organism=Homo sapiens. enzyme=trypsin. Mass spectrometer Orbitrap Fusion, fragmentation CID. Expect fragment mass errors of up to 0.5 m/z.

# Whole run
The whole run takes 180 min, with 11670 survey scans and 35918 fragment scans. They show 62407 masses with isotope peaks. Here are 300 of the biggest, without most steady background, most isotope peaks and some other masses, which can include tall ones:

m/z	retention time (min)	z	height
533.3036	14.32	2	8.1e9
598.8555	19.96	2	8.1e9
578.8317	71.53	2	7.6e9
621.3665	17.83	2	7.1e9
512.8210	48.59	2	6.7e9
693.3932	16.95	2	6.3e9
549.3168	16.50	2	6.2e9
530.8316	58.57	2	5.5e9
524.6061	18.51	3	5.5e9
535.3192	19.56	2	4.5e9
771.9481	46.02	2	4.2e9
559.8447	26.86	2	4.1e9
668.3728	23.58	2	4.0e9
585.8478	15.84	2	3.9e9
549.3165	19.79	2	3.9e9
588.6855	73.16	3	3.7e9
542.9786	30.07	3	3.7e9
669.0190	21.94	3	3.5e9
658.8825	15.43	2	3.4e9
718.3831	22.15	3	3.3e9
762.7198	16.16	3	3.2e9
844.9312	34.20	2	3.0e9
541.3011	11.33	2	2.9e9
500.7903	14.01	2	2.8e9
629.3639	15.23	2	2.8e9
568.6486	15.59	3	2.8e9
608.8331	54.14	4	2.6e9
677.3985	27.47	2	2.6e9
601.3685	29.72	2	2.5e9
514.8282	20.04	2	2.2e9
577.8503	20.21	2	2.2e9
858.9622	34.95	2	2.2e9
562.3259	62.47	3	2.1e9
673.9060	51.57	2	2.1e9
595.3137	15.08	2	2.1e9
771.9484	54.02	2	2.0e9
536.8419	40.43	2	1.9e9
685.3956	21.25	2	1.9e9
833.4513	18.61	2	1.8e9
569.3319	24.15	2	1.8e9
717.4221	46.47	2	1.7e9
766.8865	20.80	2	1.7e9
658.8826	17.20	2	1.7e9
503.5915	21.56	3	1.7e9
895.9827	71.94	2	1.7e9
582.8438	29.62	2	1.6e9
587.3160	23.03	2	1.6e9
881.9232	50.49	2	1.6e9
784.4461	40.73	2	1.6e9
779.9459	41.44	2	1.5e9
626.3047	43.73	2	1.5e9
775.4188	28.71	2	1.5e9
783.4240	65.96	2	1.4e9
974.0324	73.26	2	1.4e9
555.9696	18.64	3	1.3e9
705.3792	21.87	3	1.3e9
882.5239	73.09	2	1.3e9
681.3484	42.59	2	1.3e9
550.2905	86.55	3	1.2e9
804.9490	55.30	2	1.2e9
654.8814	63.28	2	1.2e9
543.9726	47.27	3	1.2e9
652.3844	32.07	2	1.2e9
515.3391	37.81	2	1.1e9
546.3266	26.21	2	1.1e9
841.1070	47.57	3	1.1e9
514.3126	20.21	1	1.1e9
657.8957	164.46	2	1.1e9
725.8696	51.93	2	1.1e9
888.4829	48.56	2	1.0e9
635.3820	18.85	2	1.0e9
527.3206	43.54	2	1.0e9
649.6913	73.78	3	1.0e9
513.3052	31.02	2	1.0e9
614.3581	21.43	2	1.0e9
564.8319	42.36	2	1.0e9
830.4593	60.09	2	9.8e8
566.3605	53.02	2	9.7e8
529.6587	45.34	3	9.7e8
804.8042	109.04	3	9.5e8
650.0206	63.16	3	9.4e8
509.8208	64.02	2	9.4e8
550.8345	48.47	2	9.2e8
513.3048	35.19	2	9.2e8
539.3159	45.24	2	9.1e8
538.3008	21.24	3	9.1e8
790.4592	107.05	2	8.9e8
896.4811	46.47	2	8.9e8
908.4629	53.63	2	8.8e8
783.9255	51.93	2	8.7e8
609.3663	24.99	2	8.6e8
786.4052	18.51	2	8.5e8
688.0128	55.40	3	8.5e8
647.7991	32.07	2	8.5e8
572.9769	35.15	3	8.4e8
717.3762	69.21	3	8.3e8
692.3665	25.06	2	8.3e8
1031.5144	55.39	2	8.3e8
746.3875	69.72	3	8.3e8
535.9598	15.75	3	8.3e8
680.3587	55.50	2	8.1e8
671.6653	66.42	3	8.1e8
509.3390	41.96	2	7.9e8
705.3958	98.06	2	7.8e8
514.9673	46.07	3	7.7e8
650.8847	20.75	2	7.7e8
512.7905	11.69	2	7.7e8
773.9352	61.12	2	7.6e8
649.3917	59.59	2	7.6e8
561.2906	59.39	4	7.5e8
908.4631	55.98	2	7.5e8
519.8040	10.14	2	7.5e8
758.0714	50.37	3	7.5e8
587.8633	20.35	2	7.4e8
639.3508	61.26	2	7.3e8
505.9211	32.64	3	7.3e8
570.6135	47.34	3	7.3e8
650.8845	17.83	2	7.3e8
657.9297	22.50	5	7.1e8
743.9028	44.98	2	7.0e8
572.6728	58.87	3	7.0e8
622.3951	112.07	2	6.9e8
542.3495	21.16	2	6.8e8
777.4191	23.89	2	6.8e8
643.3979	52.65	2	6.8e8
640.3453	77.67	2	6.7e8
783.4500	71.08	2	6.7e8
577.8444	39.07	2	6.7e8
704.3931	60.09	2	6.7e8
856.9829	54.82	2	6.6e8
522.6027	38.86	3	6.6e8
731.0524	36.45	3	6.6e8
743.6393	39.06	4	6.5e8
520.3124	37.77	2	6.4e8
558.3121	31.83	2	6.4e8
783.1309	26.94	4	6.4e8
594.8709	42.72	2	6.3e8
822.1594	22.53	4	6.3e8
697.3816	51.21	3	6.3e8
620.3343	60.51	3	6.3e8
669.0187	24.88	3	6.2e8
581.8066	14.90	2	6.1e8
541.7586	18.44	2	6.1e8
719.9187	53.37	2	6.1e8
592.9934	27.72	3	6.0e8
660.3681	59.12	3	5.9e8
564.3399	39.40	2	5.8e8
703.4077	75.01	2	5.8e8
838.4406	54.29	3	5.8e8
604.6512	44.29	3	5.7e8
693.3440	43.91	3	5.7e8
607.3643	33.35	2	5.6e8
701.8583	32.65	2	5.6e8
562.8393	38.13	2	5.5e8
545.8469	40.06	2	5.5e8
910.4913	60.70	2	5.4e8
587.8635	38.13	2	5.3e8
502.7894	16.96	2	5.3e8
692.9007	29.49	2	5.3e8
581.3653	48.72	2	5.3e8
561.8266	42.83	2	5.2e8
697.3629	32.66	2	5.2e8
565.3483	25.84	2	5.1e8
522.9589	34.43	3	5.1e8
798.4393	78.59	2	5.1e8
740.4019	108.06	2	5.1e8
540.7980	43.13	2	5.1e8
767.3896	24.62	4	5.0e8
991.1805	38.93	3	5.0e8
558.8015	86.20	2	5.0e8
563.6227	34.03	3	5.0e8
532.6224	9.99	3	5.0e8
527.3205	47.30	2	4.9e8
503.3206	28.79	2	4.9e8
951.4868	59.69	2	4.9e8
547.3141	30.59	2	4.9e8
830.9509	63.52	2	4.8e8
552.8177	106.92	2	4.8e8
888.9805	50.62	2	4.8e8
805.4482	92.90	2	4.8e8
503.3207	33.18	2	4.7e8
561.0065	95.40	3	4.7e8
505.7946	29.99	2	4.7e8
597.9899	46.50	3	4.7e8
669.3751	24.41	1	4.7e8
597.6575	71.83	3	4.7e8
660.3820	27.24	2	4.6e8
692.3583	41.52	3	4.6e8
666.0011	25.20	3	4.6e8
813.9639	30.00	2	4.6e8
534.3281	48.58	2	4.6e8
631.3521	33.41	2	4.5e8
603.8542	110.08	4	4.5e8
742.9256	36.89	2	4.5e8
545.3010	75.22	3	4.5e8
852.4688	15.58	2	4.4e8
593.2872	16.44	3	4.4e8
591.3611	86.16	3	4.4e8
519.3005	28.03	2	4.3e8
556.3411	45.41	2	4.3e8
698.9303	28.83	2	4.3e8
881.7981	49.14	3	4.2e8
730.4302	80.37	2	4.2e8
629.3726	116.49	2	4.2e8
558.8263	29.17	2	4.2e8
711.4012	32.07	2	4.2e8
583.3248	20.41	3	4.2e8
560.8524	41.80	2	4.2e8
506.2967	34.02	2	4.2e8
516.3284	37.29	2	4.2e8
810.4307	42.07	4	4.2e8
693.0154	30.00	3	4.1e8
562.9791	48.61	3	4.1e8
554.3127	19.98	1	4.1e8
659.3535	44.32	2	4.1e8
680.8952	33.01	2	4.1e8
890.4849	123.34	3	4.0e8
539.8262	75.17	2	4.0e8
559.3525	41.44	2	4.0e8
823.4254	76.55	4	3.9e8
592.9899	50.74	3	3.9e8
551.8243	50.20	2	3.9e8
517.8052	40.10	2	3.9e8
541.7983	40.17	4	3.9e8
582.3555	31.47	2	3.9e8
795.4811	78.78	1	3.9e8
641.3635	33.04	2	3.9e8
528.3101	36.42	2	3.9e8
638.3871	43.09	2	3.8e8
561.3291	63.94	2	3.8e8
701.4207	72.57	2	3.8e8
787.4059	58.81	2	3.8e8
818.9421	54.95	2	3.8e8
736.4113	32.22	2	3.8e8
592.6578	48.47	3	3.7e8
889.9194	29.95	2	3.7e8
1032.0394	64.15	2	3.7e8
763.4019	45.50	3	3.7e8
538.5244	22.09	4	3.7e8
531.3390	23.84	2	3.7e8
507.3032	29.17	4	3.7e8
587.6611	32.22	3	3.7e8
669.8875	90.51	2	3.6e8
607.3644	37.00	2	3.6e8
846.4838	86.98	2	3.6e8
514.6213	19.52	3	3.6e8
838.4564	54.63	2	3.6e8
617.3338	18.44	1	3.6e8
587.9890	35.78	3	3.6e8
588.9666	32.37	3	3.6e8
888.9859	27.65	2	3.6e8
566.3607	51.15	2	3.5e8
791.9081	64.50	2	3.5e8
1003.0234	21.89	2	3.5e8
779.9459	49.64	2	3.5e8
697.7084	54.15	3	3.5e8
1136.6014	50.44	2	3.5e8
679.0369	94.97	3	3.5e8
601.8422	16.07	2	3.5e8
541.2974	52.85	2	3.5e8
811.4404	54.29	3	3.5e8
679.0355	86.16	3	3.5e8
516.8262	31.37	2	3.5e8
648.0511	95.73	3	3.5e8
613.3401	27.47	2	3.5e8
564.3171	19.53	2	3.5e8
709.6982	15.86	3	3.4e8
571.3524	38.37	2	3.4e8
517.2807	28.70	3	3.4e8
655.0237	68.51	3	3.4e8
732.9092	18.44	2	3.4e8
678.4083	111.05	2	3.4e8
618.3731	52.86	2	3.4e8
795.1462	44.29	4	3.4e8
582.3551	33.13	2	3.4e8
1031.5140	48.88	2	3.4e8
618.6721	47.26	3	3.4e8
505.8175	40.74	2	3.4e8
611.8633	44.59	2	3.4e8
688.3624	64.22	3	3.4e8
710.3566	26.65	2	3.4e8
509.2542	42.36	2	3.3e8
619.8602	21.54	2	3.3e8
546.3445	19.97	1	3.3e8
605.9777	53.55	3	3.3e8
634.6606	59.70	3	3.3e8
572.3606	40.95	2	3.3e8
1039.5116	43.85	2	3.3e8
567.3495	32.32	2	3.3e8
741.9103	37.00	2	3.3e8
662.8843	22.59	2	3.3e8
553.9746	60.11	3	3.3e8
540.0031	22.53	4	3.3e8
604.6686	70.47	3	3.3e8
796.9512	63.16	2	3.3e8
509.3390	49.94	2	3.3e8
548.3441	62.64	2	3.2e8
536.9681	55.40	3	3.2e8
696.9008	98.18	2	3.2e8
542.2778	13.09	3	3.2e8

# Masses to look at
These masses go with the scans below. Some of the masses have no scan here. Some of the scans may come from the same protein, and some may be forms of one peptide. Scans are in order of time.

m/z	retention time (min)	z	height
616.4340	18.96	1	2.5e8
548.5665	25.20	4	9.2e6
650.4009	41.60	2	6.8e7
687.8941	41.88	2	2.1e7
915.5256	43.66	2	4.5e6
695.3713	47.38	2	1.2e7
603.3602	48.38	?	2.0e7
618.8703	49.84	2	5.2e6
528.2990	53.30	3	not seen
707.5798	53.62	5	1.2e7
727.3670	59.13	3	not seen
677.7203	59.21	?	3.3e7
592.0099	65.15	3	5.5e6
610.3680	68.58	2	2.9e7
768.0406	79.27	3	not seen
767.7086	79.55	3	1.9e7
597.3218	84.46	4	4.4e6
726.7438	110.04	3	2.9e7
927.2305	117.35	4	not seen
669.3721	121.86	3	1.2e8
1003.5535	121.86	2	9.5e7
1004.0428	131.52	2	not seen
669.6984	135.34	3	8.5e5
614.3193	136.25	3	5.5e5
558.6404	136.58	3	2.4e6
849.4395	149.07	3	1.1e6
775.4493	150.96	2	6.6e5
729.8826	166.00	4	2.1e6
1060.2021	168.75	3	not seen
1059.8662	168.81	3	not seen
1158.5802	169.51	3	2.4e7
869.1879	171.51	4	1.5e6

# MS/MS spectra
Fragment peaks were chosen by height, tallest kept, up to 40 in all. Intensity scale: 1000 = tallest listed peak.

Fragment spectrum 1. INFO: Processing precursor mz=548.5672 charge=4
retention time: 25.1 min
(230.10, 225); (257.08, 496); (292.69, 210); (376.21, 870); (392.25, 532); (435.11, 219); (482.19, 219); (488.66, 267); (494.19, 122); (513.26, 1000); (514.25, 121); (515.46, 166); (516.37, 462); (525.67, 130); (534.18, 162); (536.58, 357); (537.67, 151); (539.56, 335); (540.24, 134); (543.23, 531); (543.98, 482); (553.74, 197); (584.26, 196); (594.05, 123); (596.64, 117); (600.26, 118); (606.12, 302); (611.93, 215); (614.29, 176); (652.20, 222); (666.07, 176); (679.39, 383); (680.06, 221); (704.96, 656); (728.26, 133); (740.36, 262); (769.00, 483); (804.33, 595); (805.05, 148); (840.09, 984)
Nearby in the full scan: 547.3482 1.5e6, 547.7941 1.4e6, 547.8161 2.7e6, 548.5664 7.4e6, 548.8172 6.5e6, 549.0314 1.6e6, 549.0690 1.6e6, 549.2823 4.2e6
Interpreted peaks:
376.21,y1
513.26,y2
584.26,y3
292.69,y3++
392.25,y6++
553.74,y9++
728.26,b5
543.23,b6++
704.96,b9++
740.36,b10++
769.00,b11++
804.33,b12++
840.09,b13++
606.12,b14+++
514.25,y2 isotope
Suggested sequence: (tmt)-ANSPEK(tmt)PPEAGAAHK(tmt)
Reliability: 99%
Protein: Leucine-rich repeat and WD repeat-containing protein 1 (LRWD1, Q9UFC0)

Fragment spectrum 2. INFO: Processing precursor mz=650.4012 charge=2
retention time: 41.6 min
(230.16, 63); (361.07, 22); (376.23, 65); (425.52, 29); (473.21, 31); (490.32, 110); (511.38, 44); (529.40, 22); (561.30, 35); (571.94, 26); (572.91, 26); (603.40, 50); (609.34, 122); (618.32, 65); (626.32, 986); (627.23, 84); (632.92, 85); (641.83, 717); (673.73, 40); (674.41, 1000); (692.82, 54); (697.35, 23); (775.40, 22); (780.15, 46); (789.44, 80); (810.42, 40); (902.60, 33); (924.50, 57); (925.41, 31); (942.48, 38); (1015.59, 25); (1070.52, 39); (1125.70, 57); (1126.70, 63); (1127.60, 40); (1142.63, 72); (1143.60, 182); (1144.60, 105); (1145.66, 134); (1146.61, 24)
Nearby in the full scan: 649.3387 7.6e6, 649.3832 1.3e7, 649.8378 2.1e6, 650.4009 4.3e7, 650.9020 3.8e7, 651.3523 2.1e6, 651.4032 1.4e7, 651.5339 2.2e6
Interpreted peaks:
376.23,y1
490.32,y2
603.40,y3
674.41,y4
789.44,y5
902.60,y6
1015.59,y7
1143.60,y8
511.38,b4
626.32,b5
697.35,b6
810.42,b7
924.50,b8
473.21,y2-NH3
1125.70,y8-H2O
1126.70,y8-NH3
609.34,b5-NH3
641.83,p-H2O++
627.23,b5 isotope
925.41,b8 isotope
1127.60,y8-NH3 isotope
1144.60,y8 isotope
Suggested sequence: RQIIDAINK(tmt)
Reliability: 99%
Protein: Collagen alpha-3(VI) chain (COL6A3, P12111)

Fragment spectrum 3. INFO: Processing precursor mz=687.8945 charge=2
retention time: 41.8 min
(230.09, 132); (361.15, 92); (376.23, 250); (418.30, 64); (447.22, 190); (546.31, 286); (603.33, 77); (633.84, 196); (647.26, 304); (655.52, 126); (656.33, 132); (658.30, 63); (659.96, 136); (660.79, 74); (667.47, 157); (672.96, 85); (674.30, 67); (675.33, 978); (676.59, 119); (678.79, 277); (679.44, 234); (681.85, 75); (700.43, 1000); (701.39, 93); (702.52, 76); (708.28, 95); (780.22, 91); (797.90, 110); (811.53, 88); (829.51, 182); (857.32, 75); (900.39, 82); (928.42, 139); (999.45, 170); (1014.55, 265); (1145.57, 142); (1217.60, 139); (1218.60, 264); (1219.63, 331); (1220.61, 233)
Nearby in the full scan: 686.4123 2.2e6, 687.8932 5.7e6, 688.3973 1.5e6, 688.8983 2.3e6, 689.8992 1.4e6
Interpreted peaks:
376.23,y1
447.22,y2
603.33,y4
700.43,y5
829.51,y6
1014.55,y8
361.15,b1
418.30,b2
675.33,b4
928.42,b7
999.45,b8
658.30,b4-NH3
546.31,b3 or y3
678.79,p-H2O++
701.39,y5 isotope
Suggested sequence: (tmt)-MGQEPGVAK(tmt)
Reliability: 99%
Protein: Claudin-11 (CLDN11, O75508)

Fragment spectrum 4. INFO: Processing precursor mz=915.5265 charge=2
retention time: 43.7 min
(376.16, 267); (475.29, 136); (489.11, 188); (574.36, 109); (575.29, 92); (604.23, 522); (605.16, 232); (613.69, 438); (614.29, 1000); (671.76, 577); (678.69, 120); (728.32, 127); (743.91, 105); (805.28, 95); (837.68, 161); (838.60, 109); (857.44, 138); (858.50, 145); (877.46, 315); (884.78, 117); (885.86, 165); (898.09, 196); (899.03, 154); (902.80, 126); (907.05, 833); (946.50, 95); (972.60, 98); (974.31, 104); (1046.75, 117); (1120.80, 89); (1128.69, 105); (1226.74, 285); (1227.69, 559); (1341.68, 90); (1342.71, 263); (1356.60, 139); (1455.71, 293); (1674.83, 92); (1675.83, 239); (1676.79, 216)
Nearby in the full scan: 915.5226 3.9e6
Interpreted peaks:
376.16,y1
475.29,y2
574.36,y3
857.44,y6
1226.74,y9
614.29,y9++
1341.68,y10
671.76,y10++
489.11,b3
604.23,b4
605.16,b4 isotope
Suggested sequence: (tmt)-SGDDVRNPSVVVK(tmt)
Reliability: 99%
Protein: Collagen alpha-3(VI) chain (COL6A3, P12111)

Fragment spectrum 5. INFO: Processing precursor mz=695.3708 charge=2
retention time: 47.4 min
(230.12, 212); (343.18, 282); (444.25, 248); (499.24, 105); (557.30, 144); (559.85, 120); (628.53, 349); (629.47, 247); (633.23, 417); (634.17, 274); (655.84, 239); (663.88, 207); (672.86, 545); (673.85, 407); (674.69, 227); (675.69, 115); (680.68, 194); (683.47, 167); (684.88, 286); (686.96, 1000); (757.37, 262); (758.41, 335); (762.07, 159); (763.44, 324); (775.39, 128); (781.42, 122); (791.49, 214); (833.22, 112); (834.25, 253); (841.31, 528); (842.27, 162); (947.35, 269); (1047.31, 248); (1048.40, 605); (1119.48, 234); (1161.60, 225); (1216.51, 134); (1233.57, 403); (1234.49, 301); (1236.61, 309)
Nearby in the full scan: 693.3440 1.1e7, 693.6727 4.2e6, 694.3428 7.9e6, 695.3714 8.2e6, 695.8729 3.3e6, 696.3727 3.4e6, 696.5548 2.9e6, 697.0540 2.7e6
Interpreted peaks:
633.23,y5
833.22,y7
1047.31,y9
343.18,b1
444.25,b2
557.30,b3
628.53,b4
757.37,b5
Suggested sequence: (tmt)-LTIAESNC(cam)PR
Reliability: 99%
Protein: Collagen alpha-3(VI) chain (COL6A3, P12111)

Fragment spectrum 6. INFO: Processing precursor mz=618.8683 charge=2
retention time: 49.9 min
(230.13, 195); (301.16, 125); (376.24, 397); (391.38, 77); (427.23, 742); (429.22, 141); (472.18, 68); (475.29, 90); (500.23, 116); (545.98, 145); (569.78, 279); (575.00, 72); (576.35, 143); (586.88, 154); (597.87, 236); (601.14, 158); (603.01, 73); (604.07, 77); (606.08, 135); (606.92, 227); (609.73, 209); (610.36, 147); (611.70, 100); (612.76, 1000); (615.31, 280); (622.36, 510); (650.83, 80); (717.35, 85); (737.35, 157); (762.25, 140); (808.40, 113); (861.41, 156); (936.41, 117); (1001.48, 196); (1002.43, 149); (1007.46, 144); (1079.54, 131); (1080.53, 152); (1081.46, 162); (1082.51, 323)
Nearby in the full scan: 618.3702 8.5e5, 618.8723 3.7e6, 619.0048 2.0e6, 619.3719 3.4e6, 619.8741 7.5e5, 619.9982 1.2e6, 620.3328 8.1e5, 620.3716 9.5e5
Interpreted peaks:
376.24,y1
475.29,y2
622.36,y3
737.35,y4
808.40,y5
936.41,y6
301.16,b1
429.22,b2
500.23,b3
615.31,b4
762.25,b5
861.41,b6
472.18,a3
609.73,p-H2O++
Suggested sequence: (tmt)-AQADFVK(tmt)
Reliability: 99%
Protein: Leucine-rich repeat and WD repeat-containing protein 1 (LRWD1, Q9UFC0)

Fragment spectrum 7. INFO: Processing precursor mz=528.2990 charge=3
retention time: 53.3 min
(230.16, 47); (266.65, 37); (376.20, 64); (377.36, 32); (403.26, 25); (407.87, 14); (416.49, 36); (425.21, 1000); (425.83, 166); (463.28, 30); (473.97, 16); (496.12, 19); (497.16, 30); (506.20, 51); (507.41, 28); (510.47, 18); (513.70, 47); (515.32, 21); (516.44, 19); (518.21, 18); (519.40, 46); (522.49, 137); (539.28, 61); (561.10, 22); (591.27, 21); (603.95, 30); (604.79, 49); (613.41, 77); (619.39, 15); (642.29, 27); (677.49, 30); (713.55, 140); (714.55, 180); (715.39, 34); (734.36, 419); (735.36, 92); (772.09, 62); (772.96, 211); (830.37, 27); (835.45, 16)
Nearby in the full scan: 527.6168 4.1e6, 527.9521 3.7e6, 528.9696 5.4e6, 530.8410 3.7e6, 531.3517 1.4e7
Interpreted peaks:
376.20,y1
266.65,y2++
425.21,y5++
539.28,y7++
603.95,y8++
506.20,b2
734.36,b4
835.45,b5
515.32,y2-NH3
591.27,a3
522.49,p-H2O+++
735.36,b4 isotope
Suggested sequence: (tmt)-FELDTSERK(tmt)
Reliability: 99%
Protein: Dolichyl-diphosphooligosaccharide--protein glycosyltransferase subunit 2 (RPN2, P04844)

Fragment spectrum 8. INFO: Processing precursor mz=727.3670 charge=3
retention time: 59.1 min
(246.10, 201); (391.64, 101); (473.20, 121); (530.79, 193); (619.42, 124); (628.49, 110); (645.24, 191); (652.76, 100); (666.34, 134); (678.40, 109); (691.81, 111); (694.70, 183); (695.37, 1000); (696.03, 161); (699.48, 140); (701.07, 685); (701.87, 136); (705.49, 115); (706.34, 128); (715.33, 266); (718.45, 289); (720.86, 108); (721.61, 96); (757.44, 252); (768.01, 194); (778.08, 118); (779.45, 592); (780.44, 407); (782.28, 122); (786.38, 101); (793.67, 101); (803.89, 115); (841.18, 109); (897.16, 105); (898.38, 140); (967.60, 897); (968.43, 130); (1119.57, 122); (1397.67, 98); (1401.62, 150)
Interpreted peaks:
246.10,y2
645.24,y6
782.28,y7
391.64,y7++
530.79,y9++
652.76,y11++
701.07,y12++
757.44,y13++
666.34,b3
779.45,b4
1119.57,b7
1397.67,b9
699.48,b9++
768.01,b10++
803.89,b11++
967.60,b14++
691.81,y12-H2O++
898.38,y15-NH3++ or y15-H2O++
Suggested sequence: (tmt)-HWILPQDYDHAQAEAR via the M+1 peak
Reliability: 90%
Protein: Reticulocalbin-1 (RCN1, Q15293)

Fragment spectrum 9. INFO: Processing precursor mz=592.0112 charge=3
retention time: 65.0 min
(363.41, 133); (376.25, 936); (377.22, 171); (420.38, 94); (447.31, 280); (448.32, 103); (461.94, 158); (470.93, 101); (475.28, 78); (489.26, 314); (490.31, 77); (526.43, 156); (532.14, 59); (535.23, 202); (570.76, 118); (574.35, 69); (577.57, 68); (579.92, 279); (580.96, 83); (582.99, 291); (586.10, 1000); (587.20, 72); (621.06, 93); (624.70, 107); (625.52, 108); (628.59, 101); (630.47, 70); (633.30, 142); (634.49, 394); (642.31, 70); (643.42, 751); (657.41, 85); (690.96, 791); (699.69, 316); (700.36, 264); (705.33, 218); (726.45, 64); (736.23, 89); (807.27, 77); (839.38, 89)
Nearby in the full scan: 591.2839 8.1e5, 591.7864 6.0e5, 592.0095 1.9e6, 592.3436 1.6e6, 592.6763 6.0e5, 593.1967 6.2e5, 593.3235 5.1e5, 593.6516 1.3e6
Interpreted peaks:
376.25,y1
489.26,y2
705.33,y4
574.35,y8++
726.45,b4
839.38,b5
420.38,b5++
470.93,b6++
535.23,b7++
643.42,b9++
699.69,b10++
461.94,b6-H2O++
526.43,b7-H2O++
634.49,b9-H2O++
690.96,b10-H2O++
586.10,p-H2O+++
377.22,y1 isotope
490.31,y2 isotope
Suggested sequence: (tmt)-HPYVLTEDTLK(tmt)
Reliability: 98%
Protein: Collagen alpha-3(VI) chain (COL6A3, P12111)

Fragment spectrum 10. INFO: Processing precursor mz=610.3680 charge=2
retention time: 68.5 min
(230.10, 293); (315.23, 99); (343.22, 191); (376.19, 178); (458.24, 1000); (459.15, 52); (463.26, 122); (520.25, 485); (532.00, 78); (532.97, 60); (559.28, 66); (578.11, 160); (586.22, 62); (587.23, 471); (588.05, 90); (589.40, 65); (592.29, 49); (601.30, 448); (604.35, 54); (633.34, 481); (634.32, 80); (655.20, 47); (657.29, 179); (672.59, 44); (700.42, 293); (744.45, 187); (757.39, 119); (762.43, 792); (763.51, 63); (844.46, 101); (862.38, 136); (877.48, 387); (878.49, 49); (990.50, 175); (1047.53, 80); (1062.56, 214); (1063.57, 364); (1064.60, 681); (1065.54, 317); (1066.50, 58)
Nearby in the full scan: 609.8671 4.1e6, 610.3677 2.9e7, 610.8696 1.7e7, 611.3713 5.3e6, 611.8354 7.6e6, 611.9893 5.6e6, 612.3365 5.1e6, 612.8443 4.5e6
Interpreted peaks:
376.19,y1
463.26,y2
520.25,y3
633.34,y4
762.43,y5
877.48,y6
343.22,b1
458.24,b2
587.23,b3
700.42,b4
757.39,b5
844.46,b6
744.45,y5-H2O
315.23,a1
559.28,a3
601.30,p-H2O++
459.15,b2 isotope
588.05,b3 isotope
634.32,y4 isotope
763.51,y5 isotope
878.49,y6 isotope
Suggested sequence: (tmt)-LDELGSK(tmt)
Reliability: 99%
Protein: Claudin-11 (CLDN11, O75508)

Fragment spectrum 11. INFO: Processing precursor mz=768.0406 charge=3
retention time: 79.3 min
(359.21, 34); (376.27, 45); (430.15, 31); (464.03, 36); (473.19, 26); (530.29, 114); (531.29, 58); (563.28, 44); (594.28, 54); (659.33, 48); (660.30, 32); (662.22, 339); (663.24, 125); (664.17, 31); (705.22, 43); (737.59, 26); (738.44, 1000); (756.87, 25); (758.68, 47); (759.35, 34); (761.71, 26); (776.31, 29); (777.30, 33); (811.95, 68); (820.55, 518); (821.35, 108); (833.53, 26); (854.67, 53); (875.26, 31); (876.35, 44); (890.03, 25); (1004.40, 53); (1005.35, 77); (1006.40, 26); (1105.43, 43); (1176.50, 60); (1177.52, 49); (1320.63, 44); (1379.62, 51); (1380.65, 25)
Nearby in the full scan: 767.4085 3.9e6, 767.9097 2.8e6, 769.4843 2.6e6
Interpreted peaks:
376.27,y1
594.28,y3
1176.50,y9
820.55,y13++
662.22,b3
759.35,b4
563.28,b7++
890.03,b14++
359.21,y1-NH3
876.35,y6-H2O
530.29,b2-NH3
663.24,b3 isotope
1177.52,y9 isotope
Suggested sequence: (tmt)-MWDPHNDPNAQGDAFK(tmt) via the M+1 peak
Reliability: 35%
Other contenders: (tmt)-MWDPHNDPN(deam)AQGDAFK(tmt) - 10%
Either deamidation, or the instrument picked a heavier isotope.
Protein: U1 small nuclear ribonucleoprotein 70 kDa (SNRNP70, P08621), if the peptide is right

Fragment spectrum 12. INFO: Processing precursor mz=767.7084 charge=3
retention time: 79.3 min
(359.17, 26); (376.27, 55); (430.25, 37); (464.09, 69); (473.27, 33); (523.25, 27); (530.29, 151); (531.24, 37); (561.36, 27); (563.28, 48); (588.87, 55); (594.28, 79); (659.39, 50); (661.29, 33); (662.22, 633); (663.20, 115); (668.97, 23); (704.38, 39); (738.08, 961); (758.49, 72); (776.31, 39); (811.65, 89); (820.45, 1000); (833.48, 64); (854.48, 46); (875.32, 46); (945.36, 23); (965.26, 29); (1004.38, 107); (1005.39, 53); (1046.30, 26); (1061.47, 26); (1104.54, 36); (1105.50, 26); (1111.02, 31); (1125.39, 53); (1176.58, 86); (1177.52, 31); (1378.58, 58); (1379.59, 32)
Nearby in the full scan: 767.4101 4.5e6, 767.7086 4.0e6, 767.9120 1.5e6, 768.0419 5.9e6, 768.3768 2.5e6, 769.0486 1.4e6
Interpreted peaks:
376.27,y1
523.25,y2
594.28,y3
1176.58,y9
588.87,y9++
820.45,y13++
662.22,b3
1125.39,b7
563.28,b7++
704.38,b10++
854.48,b13++
359.17,y1-NH3
1061.47,y8-H2O
811.65,y13-H2O++ or y13-NH3++
663.20,b3 isotope
1177.52,y9 isotope
Suggested sequence: (tmt)-MWDPHNDPNAQGDAFK(tmt)
Reliability: 90%
Protein: U1 small nuclear ribonucleoprotein 70 kDa (SNRNP70, P08621)

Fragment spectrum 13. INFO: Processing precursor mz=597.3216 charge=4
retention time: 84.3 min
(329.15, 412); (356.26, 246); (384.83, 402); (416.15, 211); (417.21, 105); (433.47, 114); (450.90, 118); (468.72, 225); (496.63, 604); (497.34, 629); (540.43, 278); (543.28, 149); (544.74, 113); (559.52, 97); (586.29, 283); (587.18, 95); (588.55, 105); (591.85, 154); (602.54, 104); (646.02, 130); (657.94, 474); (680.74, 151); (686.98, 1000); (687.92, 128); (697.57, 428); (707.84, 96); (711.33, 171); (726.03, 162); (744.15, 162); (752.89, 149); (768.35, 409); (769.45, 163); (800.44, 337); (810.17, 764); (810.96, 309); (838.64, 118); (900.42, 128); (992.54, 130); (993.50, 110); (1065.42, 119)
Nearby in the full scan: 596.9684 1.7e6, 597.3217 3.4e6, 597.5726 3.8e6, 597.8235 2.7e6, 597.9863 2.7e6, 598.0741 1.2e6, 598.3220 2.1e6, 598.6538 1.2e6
Interpreted peaks:
329.15,y3
416.15,y4
586.29,y6
900.42,y9
450.90,y9++
697.57,y14++
726.03,y15++
810.17,y17++
838.64,y18++
543.28,b4
711.33,b6
356.26,b6++
768.35,b7
384.83,b7++
497.34,b10++
602.54,b12++
744.15,b15++
587.18,y6 isotope
769.45,b7 isotope
Suggested sequence: (tmt)-GAQGPAGPAGPP(ox)GLIGEQGISGPR
Reliability: 35%
Protein: Collagen alpha-3(VI) chain (COL6A3, P12111), if the peptide is right

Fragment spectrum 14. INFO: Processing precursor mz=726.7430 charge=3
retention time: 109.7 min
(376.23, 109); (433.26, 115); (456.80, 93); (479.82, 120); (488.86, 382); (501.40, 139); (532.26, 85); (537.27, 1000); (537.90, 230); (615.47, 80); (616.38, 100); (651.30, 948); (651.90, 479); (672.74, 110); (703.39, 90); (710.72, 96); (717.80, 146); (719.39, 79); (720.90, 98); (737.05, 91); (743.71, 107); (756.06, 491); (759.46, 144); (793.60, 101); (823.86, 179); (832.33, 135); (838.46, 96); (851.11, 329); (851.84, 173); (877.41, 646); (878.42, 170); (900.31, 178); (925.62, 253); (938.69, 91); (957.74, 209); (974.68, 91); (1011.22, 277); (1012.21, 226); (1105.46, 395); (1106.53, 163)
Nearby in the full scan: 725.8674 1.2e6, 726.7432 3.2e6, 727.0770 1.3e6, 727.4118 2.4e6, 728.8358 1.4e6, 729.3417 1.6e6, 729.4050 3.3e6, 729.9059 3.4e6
Interpreted peaks:
376.23,y1
433.26,y2
532.26,y3
877.41,y6
1105.46,y8
851.84,y14++
925.62,y15++
703.39,b5
479.82,b7++
537.27,b8++
651.30,b10++
759.46,b12++
823.86,b13++
720.90,p-H2O+++
878.42,y6 isotope
1106.53,y8 isotope
Suggested sequence: (tmt)-VFAVGVRN(deam)IDSEEVGK(tmt)
Reliability: 98%
Protein: Collagen alpha-3(VI) chain (COL6A3, P12111)

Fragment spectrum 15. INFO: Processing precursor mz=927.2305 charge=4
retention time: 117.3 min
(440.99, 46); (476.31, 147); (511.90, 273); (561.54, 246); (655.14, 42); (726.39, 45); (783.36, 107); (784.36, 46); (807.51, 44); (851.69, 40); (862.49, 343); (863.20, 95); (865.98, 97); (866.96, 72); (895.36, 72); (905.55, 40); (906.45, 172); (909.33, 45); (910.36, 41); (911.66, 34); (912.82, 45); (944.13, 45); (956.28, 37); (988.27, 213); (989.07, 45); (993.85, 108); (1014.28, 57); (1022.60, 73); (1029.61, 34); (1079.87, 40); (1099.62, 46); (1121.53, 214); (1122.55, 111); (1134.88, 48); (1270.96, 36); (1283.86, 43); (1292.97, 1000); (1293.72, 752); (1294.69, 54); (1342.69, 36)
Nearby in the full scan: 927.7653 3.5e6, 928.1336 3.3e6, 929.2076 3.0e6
Interpreted peaks:
865.98,y16++
944.13,y17++
1292.97,y26++
655.14,b4
726.39,b5
783.36,b6
476.31,b8++
1022.60,b9
511.90,b9++
1121.53,b10
561.54,b10++
988.27,b20++
1134.88,b23++
862.49,y26+++ or b7-H2O
993.85,y18++ or y31+++
784.36,b6 isotope
1122.55,b10 isotope
Suggested sequence: (tmt)-EQPAAGPAAVPGGGSATAVRPPVPAVDFGNAQEAYR via the M+1 peak
Reliability: 25%
Other contenders: (tmt)-EQPAAGPAAVPGGGSATAVRPPVPAVDFGN(deam)AQEAYR - 25%; (tmt)-EQPAAGPAAVPGGGSATAVRPPVPAVDFGNAQ(deam)EAYR - 25%
Protein: Proline dehydrogenase 1, mitochondrial (PRODH, O43272), if the peptide is right

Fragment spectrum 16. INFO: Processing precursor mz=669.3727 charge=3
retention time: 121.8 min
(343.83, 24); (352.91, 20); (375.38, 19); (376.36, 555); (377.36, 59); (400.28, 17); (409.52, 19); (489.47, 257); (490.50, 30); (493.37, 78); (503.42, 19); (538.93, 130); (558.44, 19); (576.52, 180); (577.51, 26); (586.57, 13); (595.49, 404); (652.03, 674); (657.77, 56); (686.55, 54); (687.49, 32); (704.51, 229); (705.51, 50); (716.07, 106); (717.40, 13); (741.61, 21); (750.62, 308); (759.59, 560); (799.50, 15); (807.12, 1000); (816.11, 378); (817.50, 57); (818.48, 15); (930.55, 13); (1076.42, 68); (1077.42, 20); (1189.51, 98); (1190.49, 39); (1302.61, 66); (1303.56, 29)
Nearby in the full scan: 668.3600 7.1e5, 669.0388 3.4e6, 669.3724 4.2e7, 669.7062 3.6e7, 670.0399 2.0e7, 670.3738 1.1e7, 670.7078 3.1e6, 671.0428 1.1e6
Interpreted peaks:
376.36,y1
489.47,y2
576.52,y3
704.51,y4
717.40,b5
1076.42,b8
538.93,b8++
1189.51,b9
595.49,b9++
1302.61,b10
652.03,b10++
716.07,b11++
816.11,b13++
686.55,y4-H2O
807.12,b13-H2O++
750.62,b12-H2O++ or y11-H2O++
759.59,y11++ or b12++
377.36,y1 isotope
490.50,y2 isotope
577.51,y3 isotope
705.51,y4 isotope
1077.42,b8 isotope
1190.49,b9 isotope
1303.56,b10 isotope
Suggested sequence: (tmt)-GDSIDQC(cam)ALIQSIK(tmt)
Reliability: 99%
Protein: Collagen alpha-3(VI) chain (COL6A3, P12111)

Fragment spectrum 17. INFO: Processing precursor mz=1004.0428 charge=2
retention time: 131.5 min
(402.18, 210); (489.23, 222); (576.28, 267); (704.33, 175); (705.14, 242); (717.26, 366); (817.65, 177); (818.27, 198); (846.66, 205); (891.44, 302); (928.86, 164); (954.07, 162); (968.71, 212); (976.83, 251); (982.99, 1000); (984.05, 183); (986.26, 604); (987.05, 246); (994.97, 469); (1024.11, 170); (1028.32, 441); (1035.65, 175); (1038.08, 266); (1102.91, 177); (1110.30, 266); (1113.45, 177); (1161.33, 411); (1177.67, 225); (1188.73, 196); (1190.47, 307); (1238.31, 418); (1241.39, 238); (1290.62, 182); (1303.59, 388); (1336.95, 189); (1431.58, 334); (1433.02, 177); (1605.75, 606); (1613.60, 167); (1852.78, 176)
Compared with scan 16, the neutral mass is about 0.97 Da heavier. Recurring here: scan 16's b5, y3 and y4.
Interpreted peaks:
576.28,y3
704.33,y4
1290.62,y9
1605.75,y12
402.18,b2
717.26,b5
1190.47,b9
1303.59,b10
1431.58,b11
818.27,a6
489.23,y2 or b3
994.97,p-H2O++
Suggested sequence: (tmt)-GDSIDQ(deam)C(cam)ALIQSIK(tmt)
Reliability: 99%
Protein: Collagen alpha-3(VI) chain (COL6A3, P12111)

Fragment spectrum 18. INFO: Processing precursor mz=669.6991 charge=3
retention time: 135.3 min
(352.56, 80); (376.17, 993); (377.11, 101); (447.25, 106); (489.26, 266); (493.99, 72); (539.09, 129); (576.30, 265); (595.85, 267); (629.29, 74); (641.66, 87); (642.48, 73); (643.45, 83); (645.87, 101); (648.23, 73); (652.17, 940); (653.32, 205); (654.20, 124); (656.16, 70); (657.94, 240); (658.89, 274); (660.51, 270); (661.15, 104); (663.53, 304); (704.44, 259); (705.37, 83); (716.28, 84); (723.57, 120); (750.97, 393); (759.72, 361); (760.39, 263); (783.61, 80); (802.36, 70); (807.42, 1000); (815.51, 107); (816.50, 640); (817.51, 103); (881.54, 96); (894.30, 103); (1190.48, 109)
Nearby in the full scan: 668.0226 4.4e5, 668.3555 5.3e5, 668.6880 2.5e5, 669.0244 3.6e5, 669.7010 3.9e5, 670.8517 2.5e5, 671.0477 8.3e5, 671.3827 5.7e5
The same neutral mass as scan 17, at another charge, but 4 min later. Recurring here: scan 17's b9, y3 and y4.
Interpreted peaks:
376.17,y1
489.26,y2
576.30,y3
704.44,y4
352.56,y4++
817.51,y5
645.87,y9++
539.09,b8++
1190.48,b9
595.85,b9++
652.17,b10++
716.28,b11++
816.50,b13++
643.45,b10-H2O++
807.42,b13-H2O++
750.97,b12-H2O++ or y11-H2O++
759.72,b12++ or y11++
663.53,p-H2O+++
377.11,y1 isotope
705.37,y4 isotope
Suggested sequence: (tmt)-GDSIDQ(deam)C(cam)ALIQSIK(tmt)
Reliability: 85%
Protein: Collagen alpha-3(VI) chain (COL6A3, P12111)

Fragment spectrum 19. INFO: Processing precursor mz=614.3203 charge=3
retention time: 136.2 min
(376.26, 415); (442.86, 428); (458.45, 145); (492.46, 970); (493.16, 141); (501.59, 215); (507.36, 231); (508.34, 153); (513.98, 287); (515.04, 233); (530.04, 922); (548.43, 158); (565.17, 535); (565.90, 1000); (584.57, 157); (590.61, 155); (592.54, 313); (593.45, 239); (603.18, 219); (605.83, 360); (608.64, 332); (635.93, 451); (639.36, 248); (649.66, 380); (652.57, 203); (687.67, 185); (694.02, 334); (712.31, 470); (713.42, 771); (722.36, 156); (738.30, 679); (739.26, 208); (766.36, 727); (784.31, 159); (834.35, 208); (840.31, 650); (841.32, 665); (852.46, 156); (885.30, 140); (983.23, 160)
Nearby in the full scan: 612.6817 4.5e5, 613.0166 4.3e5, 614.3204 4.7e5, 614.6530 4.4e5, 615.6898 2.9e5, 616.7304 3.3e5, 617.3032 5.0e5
Interpreted peaks:
565.17,y4
712.31,y5
840.31,y7
513.98,y9++
501.59,b7++
530.04,b8++
834.35,b13++
492.46,b7-H2O++
608.64,p-H2O+++
Suggested sequence: (tmt)-DPPIYSVGAFENFR
Reliability: 90%
Protein: RNA-binding protein 12B (RBM12B, Q8IXT5)

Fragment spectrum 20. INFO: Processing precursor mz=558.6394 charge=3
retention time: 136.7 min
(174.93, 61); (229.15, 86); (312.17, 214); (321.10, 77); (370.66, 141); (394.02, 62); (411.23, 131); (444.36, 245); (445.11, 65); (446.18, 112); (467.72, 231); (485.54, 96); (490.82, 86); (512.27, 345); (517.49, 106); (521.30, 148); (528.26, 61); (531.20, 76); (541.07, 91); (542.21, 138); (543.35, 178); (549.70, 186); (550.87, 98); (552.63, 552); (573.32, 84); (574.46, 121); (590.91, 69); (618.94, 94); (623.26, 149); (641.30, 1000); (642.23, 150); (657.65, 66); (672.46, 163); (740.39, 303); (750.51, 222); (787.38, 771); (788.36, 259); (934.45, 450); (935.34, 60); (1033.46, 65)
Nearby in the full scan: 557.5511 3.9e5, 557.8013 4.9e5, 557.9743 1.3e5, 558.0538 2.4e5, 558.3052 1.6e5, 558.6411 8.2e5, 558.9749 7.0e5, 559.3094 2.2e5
Interpreted peaks:
312.17,y2
411.23,y3
512.27,y4
641.30,y5
321.10,y5++
740.39,y6
370.66,y6++
444.36,y7++
446.18,b2
672.46,b4
787.38,b5
934.45,b6
467.72,b6++
1033.46,b7
517.49,b7++
750.51,b11++
531.20,a3
623.26,y5-H2O or b9-H2O++
552.63,p-H2O+++
642.23,y5 isotope
788.36,b5 isotope
935.34,b6 isotope
Suggested sequence: (tmt)-ESLLN(deam)FVETVHR
Reliability: 99%
Protein: Carboxypeptidase Z (CPZ, Q66K79)

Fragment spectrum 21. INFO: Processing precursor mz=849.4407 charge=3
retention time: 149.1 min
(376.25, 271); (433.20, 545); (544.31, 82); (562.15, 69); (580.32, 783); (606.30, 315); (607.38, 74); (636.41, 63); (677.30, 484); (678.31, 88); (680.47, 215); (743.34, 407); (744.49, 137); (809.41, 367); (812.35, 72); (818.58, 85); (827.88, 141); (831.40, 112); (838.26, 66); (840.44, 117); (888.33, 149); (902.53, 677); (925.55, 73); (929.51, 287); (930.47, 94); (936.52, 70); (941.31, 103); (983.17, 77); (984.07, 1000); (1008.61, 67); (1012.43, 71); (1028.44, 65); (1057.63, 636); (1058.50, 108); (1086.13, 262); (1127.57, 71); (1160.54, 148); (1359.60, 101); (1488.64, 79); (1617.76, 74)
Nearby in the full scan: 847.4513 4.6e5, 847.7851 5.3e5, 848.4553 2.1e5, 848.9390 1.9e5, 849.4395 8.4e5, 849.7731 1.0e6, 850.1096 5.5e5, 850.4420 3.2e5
Interpreted peaks:
376.25,y1
433.20,y2
580.32,y3
743.34,y4
929.51,y5
1058.50,y6
606.30,b3
677.30,b4
1160.54,b9
1359.60,b11
680.47,b11++
1488.64,b12
1617.76,b13
809.41,b13++
902.53,b14++
984.07,b15++
1057.63,b16++
1086.13,b17++
607.38,b3 isotope
678.31,b4 isotope
744.49,y4 isotope
930.47,y5 isotope
Suggested sequence: (tmt)-NYVAPADSIQAEEWYFGK(tmt)
Reliability: 99%
Protein: Tyrosine-protein kinase Yes (YES1, P07947)

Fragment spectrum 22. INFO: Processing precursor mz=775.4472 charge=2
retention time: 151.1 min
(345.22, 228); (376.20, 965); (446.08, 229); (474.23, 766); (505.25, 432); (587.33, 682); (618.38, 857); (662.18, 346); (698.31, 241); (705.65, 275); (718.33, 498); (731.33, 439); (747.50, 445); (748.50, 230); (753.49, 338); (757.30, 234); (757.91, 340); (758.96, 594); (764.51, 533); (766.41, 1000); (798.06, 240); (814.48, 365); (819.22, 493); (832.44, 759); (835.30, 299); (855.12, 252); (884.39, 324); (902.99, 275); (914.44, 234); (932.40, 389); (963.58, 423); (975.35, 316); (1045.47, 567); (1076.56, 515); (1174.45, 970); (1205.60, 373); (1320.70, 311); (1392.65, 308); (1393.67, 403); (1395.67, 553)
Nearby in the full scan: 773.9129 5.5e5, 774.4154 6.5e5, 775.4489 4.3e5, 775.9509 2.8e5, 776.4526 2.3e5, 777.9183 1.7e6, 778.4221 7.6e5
Interpreted peaks:
376.20,y1
505.25,y2
618.38,y3
731.33,y4
832.44,y5
963.58,y6
1076.56,y7
1205.60,y8
345.22,b1
474.23,b2
587.33,b3
718.33,b4
819.22,b5
932.40,b6
1045.47,b7
1174.45,b8
914.44,b6-H2O
446.08,a2
766.41,p-H2O++
Suggested sequence: (tmt)-DELMTILEK(tmt)
Reliability: 99%
Protein: Origin recognition complex subunit 3 (ORC3, Q9UBD5)

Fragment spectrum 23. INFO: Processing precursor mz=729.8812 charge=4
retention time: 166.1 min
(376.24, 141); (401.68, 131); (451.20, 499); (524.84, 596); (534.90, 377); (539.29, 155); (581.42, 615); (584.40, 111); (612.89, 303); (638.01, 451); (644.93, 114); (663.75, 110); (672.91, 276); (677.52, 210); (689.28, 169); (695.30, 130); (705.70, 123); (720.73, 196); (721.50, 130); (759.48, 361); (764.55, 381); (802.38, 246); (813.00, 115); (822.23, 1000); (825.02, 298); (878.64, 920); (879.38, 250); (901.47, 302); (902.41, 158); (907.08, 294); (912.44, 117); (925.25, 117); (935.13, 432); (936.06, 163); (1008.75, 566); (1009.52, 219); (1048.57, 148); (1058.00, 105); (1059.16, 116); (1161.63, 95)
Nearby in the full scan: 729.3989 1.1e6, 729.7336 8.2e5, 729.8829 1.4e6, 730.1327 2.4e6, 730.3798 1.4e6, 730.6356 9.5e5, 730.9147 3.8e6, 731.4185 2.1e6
Interpreted peaks:
912.44,y8
534.90,y9++
584.40,y10++
612.89,y11++
677.52,y12++
720.73,y13++
764.55,y14++
822.23,y15++
878.64,y16++
935.13,y17++
1008.75,y18++
672.91,y18+++
1058.00,y19++
705.70,y19+++
689.28,b5
802.38,b6
901.47,b7
1048.57,b8
1161.63,b9
638.01,b10++
925.25,b16++
813.00,y15-H2O++
902.41,b7 isotope
Suggested sequence: (tmt)-SDAADIVFLIDSSEGVRPDGFAHIR
Reliability: 99%
Protein: Collagen alpha-3(VI) chain (COL6A3, P12111)

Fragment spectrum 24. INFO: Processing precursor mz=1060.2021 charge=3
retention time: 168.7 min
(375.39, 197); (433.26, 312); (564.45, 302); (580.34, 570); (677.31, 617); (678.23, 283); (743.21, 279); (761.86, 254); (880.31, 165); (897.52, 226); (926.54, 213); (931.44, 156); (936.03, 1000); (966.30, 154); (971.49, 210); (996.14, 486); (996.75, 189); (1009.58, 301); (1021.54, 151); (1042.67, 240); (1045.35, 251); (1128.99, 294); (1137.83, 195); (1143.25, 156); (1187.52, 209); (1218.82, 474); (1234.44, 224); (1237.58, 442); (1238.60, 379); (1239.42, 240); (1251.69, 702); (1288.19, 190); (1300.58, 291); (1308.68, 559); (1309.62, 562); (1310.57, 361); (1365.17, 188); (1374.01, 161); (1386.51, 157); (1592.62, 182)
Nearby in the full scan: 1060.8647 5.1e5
Relative to scan 21, the neutral mass is about 632.28 Da heavier. The peaks in common include that scan's y2 and y3. Shifted by that mass, divided by the ion's charge: scan 21's b11++ to 996.75 (b17++ here), b14++ to 1218.82 (b20++ here), b15++ to 1300.58 (b21++ here), b16++ to 1374.01 (b22++ here).
Interpreted peaks:
433.26,y2
580.34,y3
1187.52,y7
936.03,y14++
971.49,y15++
1251.69,y20++
564.45,b3
677.31,b4
1237.58,b9
1308.68,b10
996.75,b17++
1218.82,b20++
1300.58,b21++
1374.01,b22++
678.23,b4 isotope
1238.60,b9 isotope
1309.62,b10 isotope
Suggested sequence: (tmt)-NGYIPSNYVAPADSIQ(deam)AEEWYFGK(tmt)
Reliability: 55%
Other contenders: (tmt)-NGYIPSN(deam)YVAPADSIQAEEWYFGK(tmt) - 5%; (tmt)-NGYIPSNYVAPADSIQAEEWYFGK(tmt) via the M+1 peak - 5%
Protein: Tyrosine-protein kinase Yes (YES1, P07947), if the peptide is right

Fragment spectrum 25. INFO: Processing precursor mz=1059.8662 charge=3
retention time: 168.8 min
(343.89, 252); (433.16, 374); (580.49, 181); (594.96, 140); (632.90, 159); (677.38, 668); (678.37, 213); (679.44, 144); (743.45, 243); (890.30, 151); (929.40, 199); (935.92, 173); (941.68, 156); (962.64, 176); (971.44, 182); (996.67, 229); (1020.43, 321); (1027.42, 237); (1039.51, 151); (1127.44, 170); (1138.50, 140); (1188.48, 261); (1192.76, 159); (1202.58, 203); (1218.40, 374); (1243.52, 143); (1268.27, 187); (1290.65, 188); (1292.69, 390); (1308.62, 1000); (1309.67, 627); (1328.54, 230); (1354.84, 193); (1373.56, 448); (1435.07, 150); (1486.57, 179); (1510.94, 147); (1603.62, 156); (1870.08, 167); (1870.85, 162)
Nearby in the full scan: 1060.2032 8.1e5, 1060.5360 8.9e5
Against scan 21, the neutral mass is about 631.28 Da heavier. The peaks in common include scan 21's y2, y3, y4 and y5. Shifted by that mass, divided by the ion's charge: that scan's b4 to 1308.62 (b10 here), b14++ to 1218.40 (b20++ here), b16++ to 1373.56 (b22++ here).
Interpreted peaks:
433.16,y2
580.49,y3
743.45,y4
929.40,y5
1870.08,y14
935.92,y14++
971.44,y15++
1020.43,y16++
1202.58,y19++
677.38,b4
1138.50,b8
1308.62,b10
1218.40,b20++
1373.56,b22++
1290.65,b10-H2O or b21-H2O++
678.37,b4 isotope
1309.67,b10 isotope
Suggested sequence: (tmt)-NGYIPSNYVAPADSIQAEEWYFGK(tmt)
Reliability: 90%
Protein: Tyrosine-protein kinase Yes (YES1, P07947)

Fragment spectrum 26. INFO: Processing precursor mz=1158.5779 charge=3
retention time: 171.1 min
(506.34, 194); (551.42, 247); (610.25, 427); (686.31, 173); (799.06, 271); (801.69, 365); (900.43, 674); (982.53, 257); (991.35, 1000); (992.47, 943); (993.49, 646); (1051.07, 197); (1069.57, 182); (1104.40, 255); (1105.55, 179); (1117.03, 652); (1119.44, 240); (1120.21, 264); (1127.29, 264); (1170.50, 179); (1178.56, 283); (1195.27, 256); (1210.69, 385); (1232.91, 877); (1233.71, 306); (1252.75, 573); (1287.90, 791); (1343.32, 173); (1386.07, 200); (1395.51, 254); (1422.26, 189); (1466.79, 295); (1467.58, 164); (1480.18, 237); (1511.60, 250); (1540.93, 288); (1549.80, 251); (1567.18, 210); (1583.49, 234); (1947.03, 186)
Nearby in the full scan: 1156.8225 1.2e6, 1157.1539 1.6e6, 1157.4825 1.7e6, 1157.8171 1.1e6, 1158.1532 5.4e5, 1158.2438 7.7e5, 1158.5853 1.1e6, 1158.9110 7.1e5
Interpreted peaks:
991.35,y6
1119.44,y7
1195.27,y18++
1480.18,y24++
1466.79,b13
1947.03,b17
900.43,b7 or b16++
1386.07,y22-NH3++ or y22-H2O++
Suggested sequence: (tmt)-VSVVANTPSGPVEAFDFDEYQPEM(ox)LEK(tmt) via the M+1 peak
Reliability: 50%
Other contenders: (tmt)-VSVVANTPSGPVEAFDFDEYQ(deam)PEM(ox)LEK(tmt) - 20%
Either deamidation, or the instrument picked a heavier isotope.
Protein: Collagen alpha-3(VI) chain (COL6A3, P12111), if the peptide is right

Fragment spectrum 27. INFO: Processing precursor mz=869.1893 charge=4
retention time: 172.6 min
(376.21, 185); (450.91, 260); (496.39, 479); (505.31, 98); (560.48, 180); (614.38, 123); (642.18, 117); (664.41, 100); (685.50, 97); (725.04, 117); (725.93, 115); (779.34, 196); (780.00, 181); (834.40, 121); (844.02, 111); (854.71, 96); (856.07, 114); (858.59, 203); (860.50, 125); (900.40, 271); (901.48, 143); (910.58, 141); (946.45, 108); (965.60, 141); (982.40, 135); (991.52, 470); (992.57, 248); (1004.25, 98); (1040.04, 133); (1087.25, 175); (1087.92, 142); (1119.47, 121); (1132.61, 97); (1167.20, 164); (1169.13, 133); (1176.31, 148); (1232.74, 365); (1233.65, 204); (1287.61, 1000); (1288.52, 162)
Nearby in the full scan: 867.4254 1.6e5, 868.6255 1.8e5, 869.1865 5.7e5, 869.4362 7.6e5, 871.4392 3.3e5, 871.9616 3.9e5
Interpreted peaks:
376.21,y1
505.31,y2
991.52,y6
496.39,y6++
1119.47,y7
560.48,y7++
1004.25,y14++
614.38,b4
685.50,b5
725.04,b13-H2O++
1087.25,b19-H2O++
1232.74,b21-H2O++
900.40,b7 or b16++
992.57,y6 isotope
Suggested sequence: (tmt)-VSVVANTPSGPVEAFDFDEYQPEM(ox)LEK(tmt) via the M+1 peak
Reliability: 90%
Protein: Collagen alpha-3(VI) chain (COL6A3, P12111)

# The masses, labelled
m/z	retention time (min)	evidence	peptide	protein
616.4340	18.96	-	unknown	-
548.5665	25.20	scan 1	(tmt)-ANSPEK(tmt)PPEAGAAHK(tmt)	LRWD1
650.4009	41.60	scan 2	RQIIDAINK(tmt)	COL6A3
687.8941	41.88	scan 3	(tmt)-MGQEPGVAK(tmt)	CLDN11
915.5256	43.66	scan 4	(tmt)-SGDDVRNPSVVVK(tmt)	COL6A3
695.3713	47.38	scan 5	(tmt)-LTIAESNC(cam)PR	COL6A3
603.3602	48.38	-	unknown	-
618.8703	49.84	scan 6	(tmt)-AQADFVK(tmt)	LRWD1
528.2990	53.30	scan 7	(tmt)-FELDTSERK(tmt)	RPN2
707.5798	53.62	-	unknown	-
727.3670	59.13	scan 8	(tmt)-HWILPQDYDHAQAEAR via the M+1 peak	RCN1
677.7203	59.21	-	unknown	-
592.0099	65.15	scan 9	(tmt)-HPYVLTEDTLK(tmt)	COL6A3
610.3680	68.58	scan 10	(tmt)-LDELGSK(tmt)	CLDN11
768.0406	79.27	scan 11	(tmt)-MWDPHNDPNAQGDAFK(tmt) via the M+1 peak (only a guess)	SNRNP70, if the peptide is right
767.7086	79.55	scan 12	(tmt)-MWDPHNDPNAQGDAFK(tmt)	SNRNP70
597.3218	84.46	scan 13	(tmt)-GAQGPAGPAGPP(ox)GLIGEQGISGPR (only a guess)	COL6A3, if the peptide is right
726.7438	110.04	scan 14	(tmt)-VFAVGVRN(deam)IDSEEVGK(tmt)	COL6A3
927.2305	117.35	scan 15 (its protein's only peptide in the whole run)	(tmt)-EQPAAGPAAVPGGGSATAVRPPVPAVDFGNAQEAYR via the M+1 peak (only a guess)	PRODH, if the peptide is right (rests on one peptide)
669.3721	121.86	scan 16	(tmt)-GDSIDQC(cam)ALIQSIK(tmt)	COL6A3
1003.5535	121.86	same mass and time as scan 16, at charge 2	(tmt)-GDSIDQC(cam)ALIQSIK(tmt)	COL6A3
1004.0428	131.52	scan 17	(tmt)-GDSIDQ(deam)C(cam)ALIQSIK(tmt)	COL6A3
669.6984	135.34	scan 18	(tmt)-GDSIDQ(deam)C(cam)ALIQSIK(tmt)	COL6A3
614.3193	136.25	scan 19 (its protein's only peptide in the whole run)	(tmt)-DPPIYSVGAFENFR	RBM12B (rests on one peptide)
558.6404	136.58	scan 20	(tmt)-ESLLN(deam)FVETVHR	CPZ
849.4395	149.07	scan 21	(tmt)-NYVAPADSIQAEEWYFGK(tmt)	YES1
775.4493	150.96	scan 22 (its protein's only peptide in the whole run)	(tmt)-DELMTILEK(tmt)	ORC3 (rests on one peptide)
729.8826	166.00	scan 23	(tmt)-SDAADIVFLIDSSEGVRPDGFAHIR	COL6A3
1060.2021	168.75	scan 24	(tmt)-NGYIPSNYVAPADSIQ(deam)AEEWYFGK(tmt) (uncertain)	YES1, if the peptide is right
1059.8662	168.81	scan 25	(tmt)-NGYIPSNYVAPADSIQAEEWYFGK(tmt)	YES1
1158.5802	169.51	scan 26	(tmt)-VSVVANTPSGPVEAFDFDEYQPEM(ox)LEK(tmt) via the M+1 peak (only a guess)	COL6A3, if the peptide is right
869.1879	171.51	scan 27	(tmt)-VSVVANTPSGPVEAFDFDEYQPEM(ox)LEK(tmt) via the M+1 peak	COL6A3

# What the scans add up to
- Scans 1 and 6: 2 peptides of Leucine-rich repeat and WD repeat-containing protein 1 (LRWD1, Q9UFC0). These scans cover residues 165-171 and 210-224 of its 647 residues.
- Scans 2, 4, 5, 9, 14, 16, 17, 18, 23 and 27: 8 peptides of Collagen alpha-3(VI) chain (COL6A3, P12111). These scans cover residues 1144-1156, 1432-1456, 1700-1708, 1773-1788, 1887-1913, 1921-1931, 2371-2384 and 2432-2441 of its 3177 residues. Scans 13 and 26 may belong here too.
- Scans 3 and 10: 2 peptides of Claudin-11 (CLDN11, O75508). These scans cover residues 44-50 and 108-116 of its 207 residues.
- Scans 21 and 25: 2 peptides of Tyrosine-protein kinase Yes (YES1, P07947). These scans cover residues 139-162 of its 543 residues. Scan 24 may belong here too.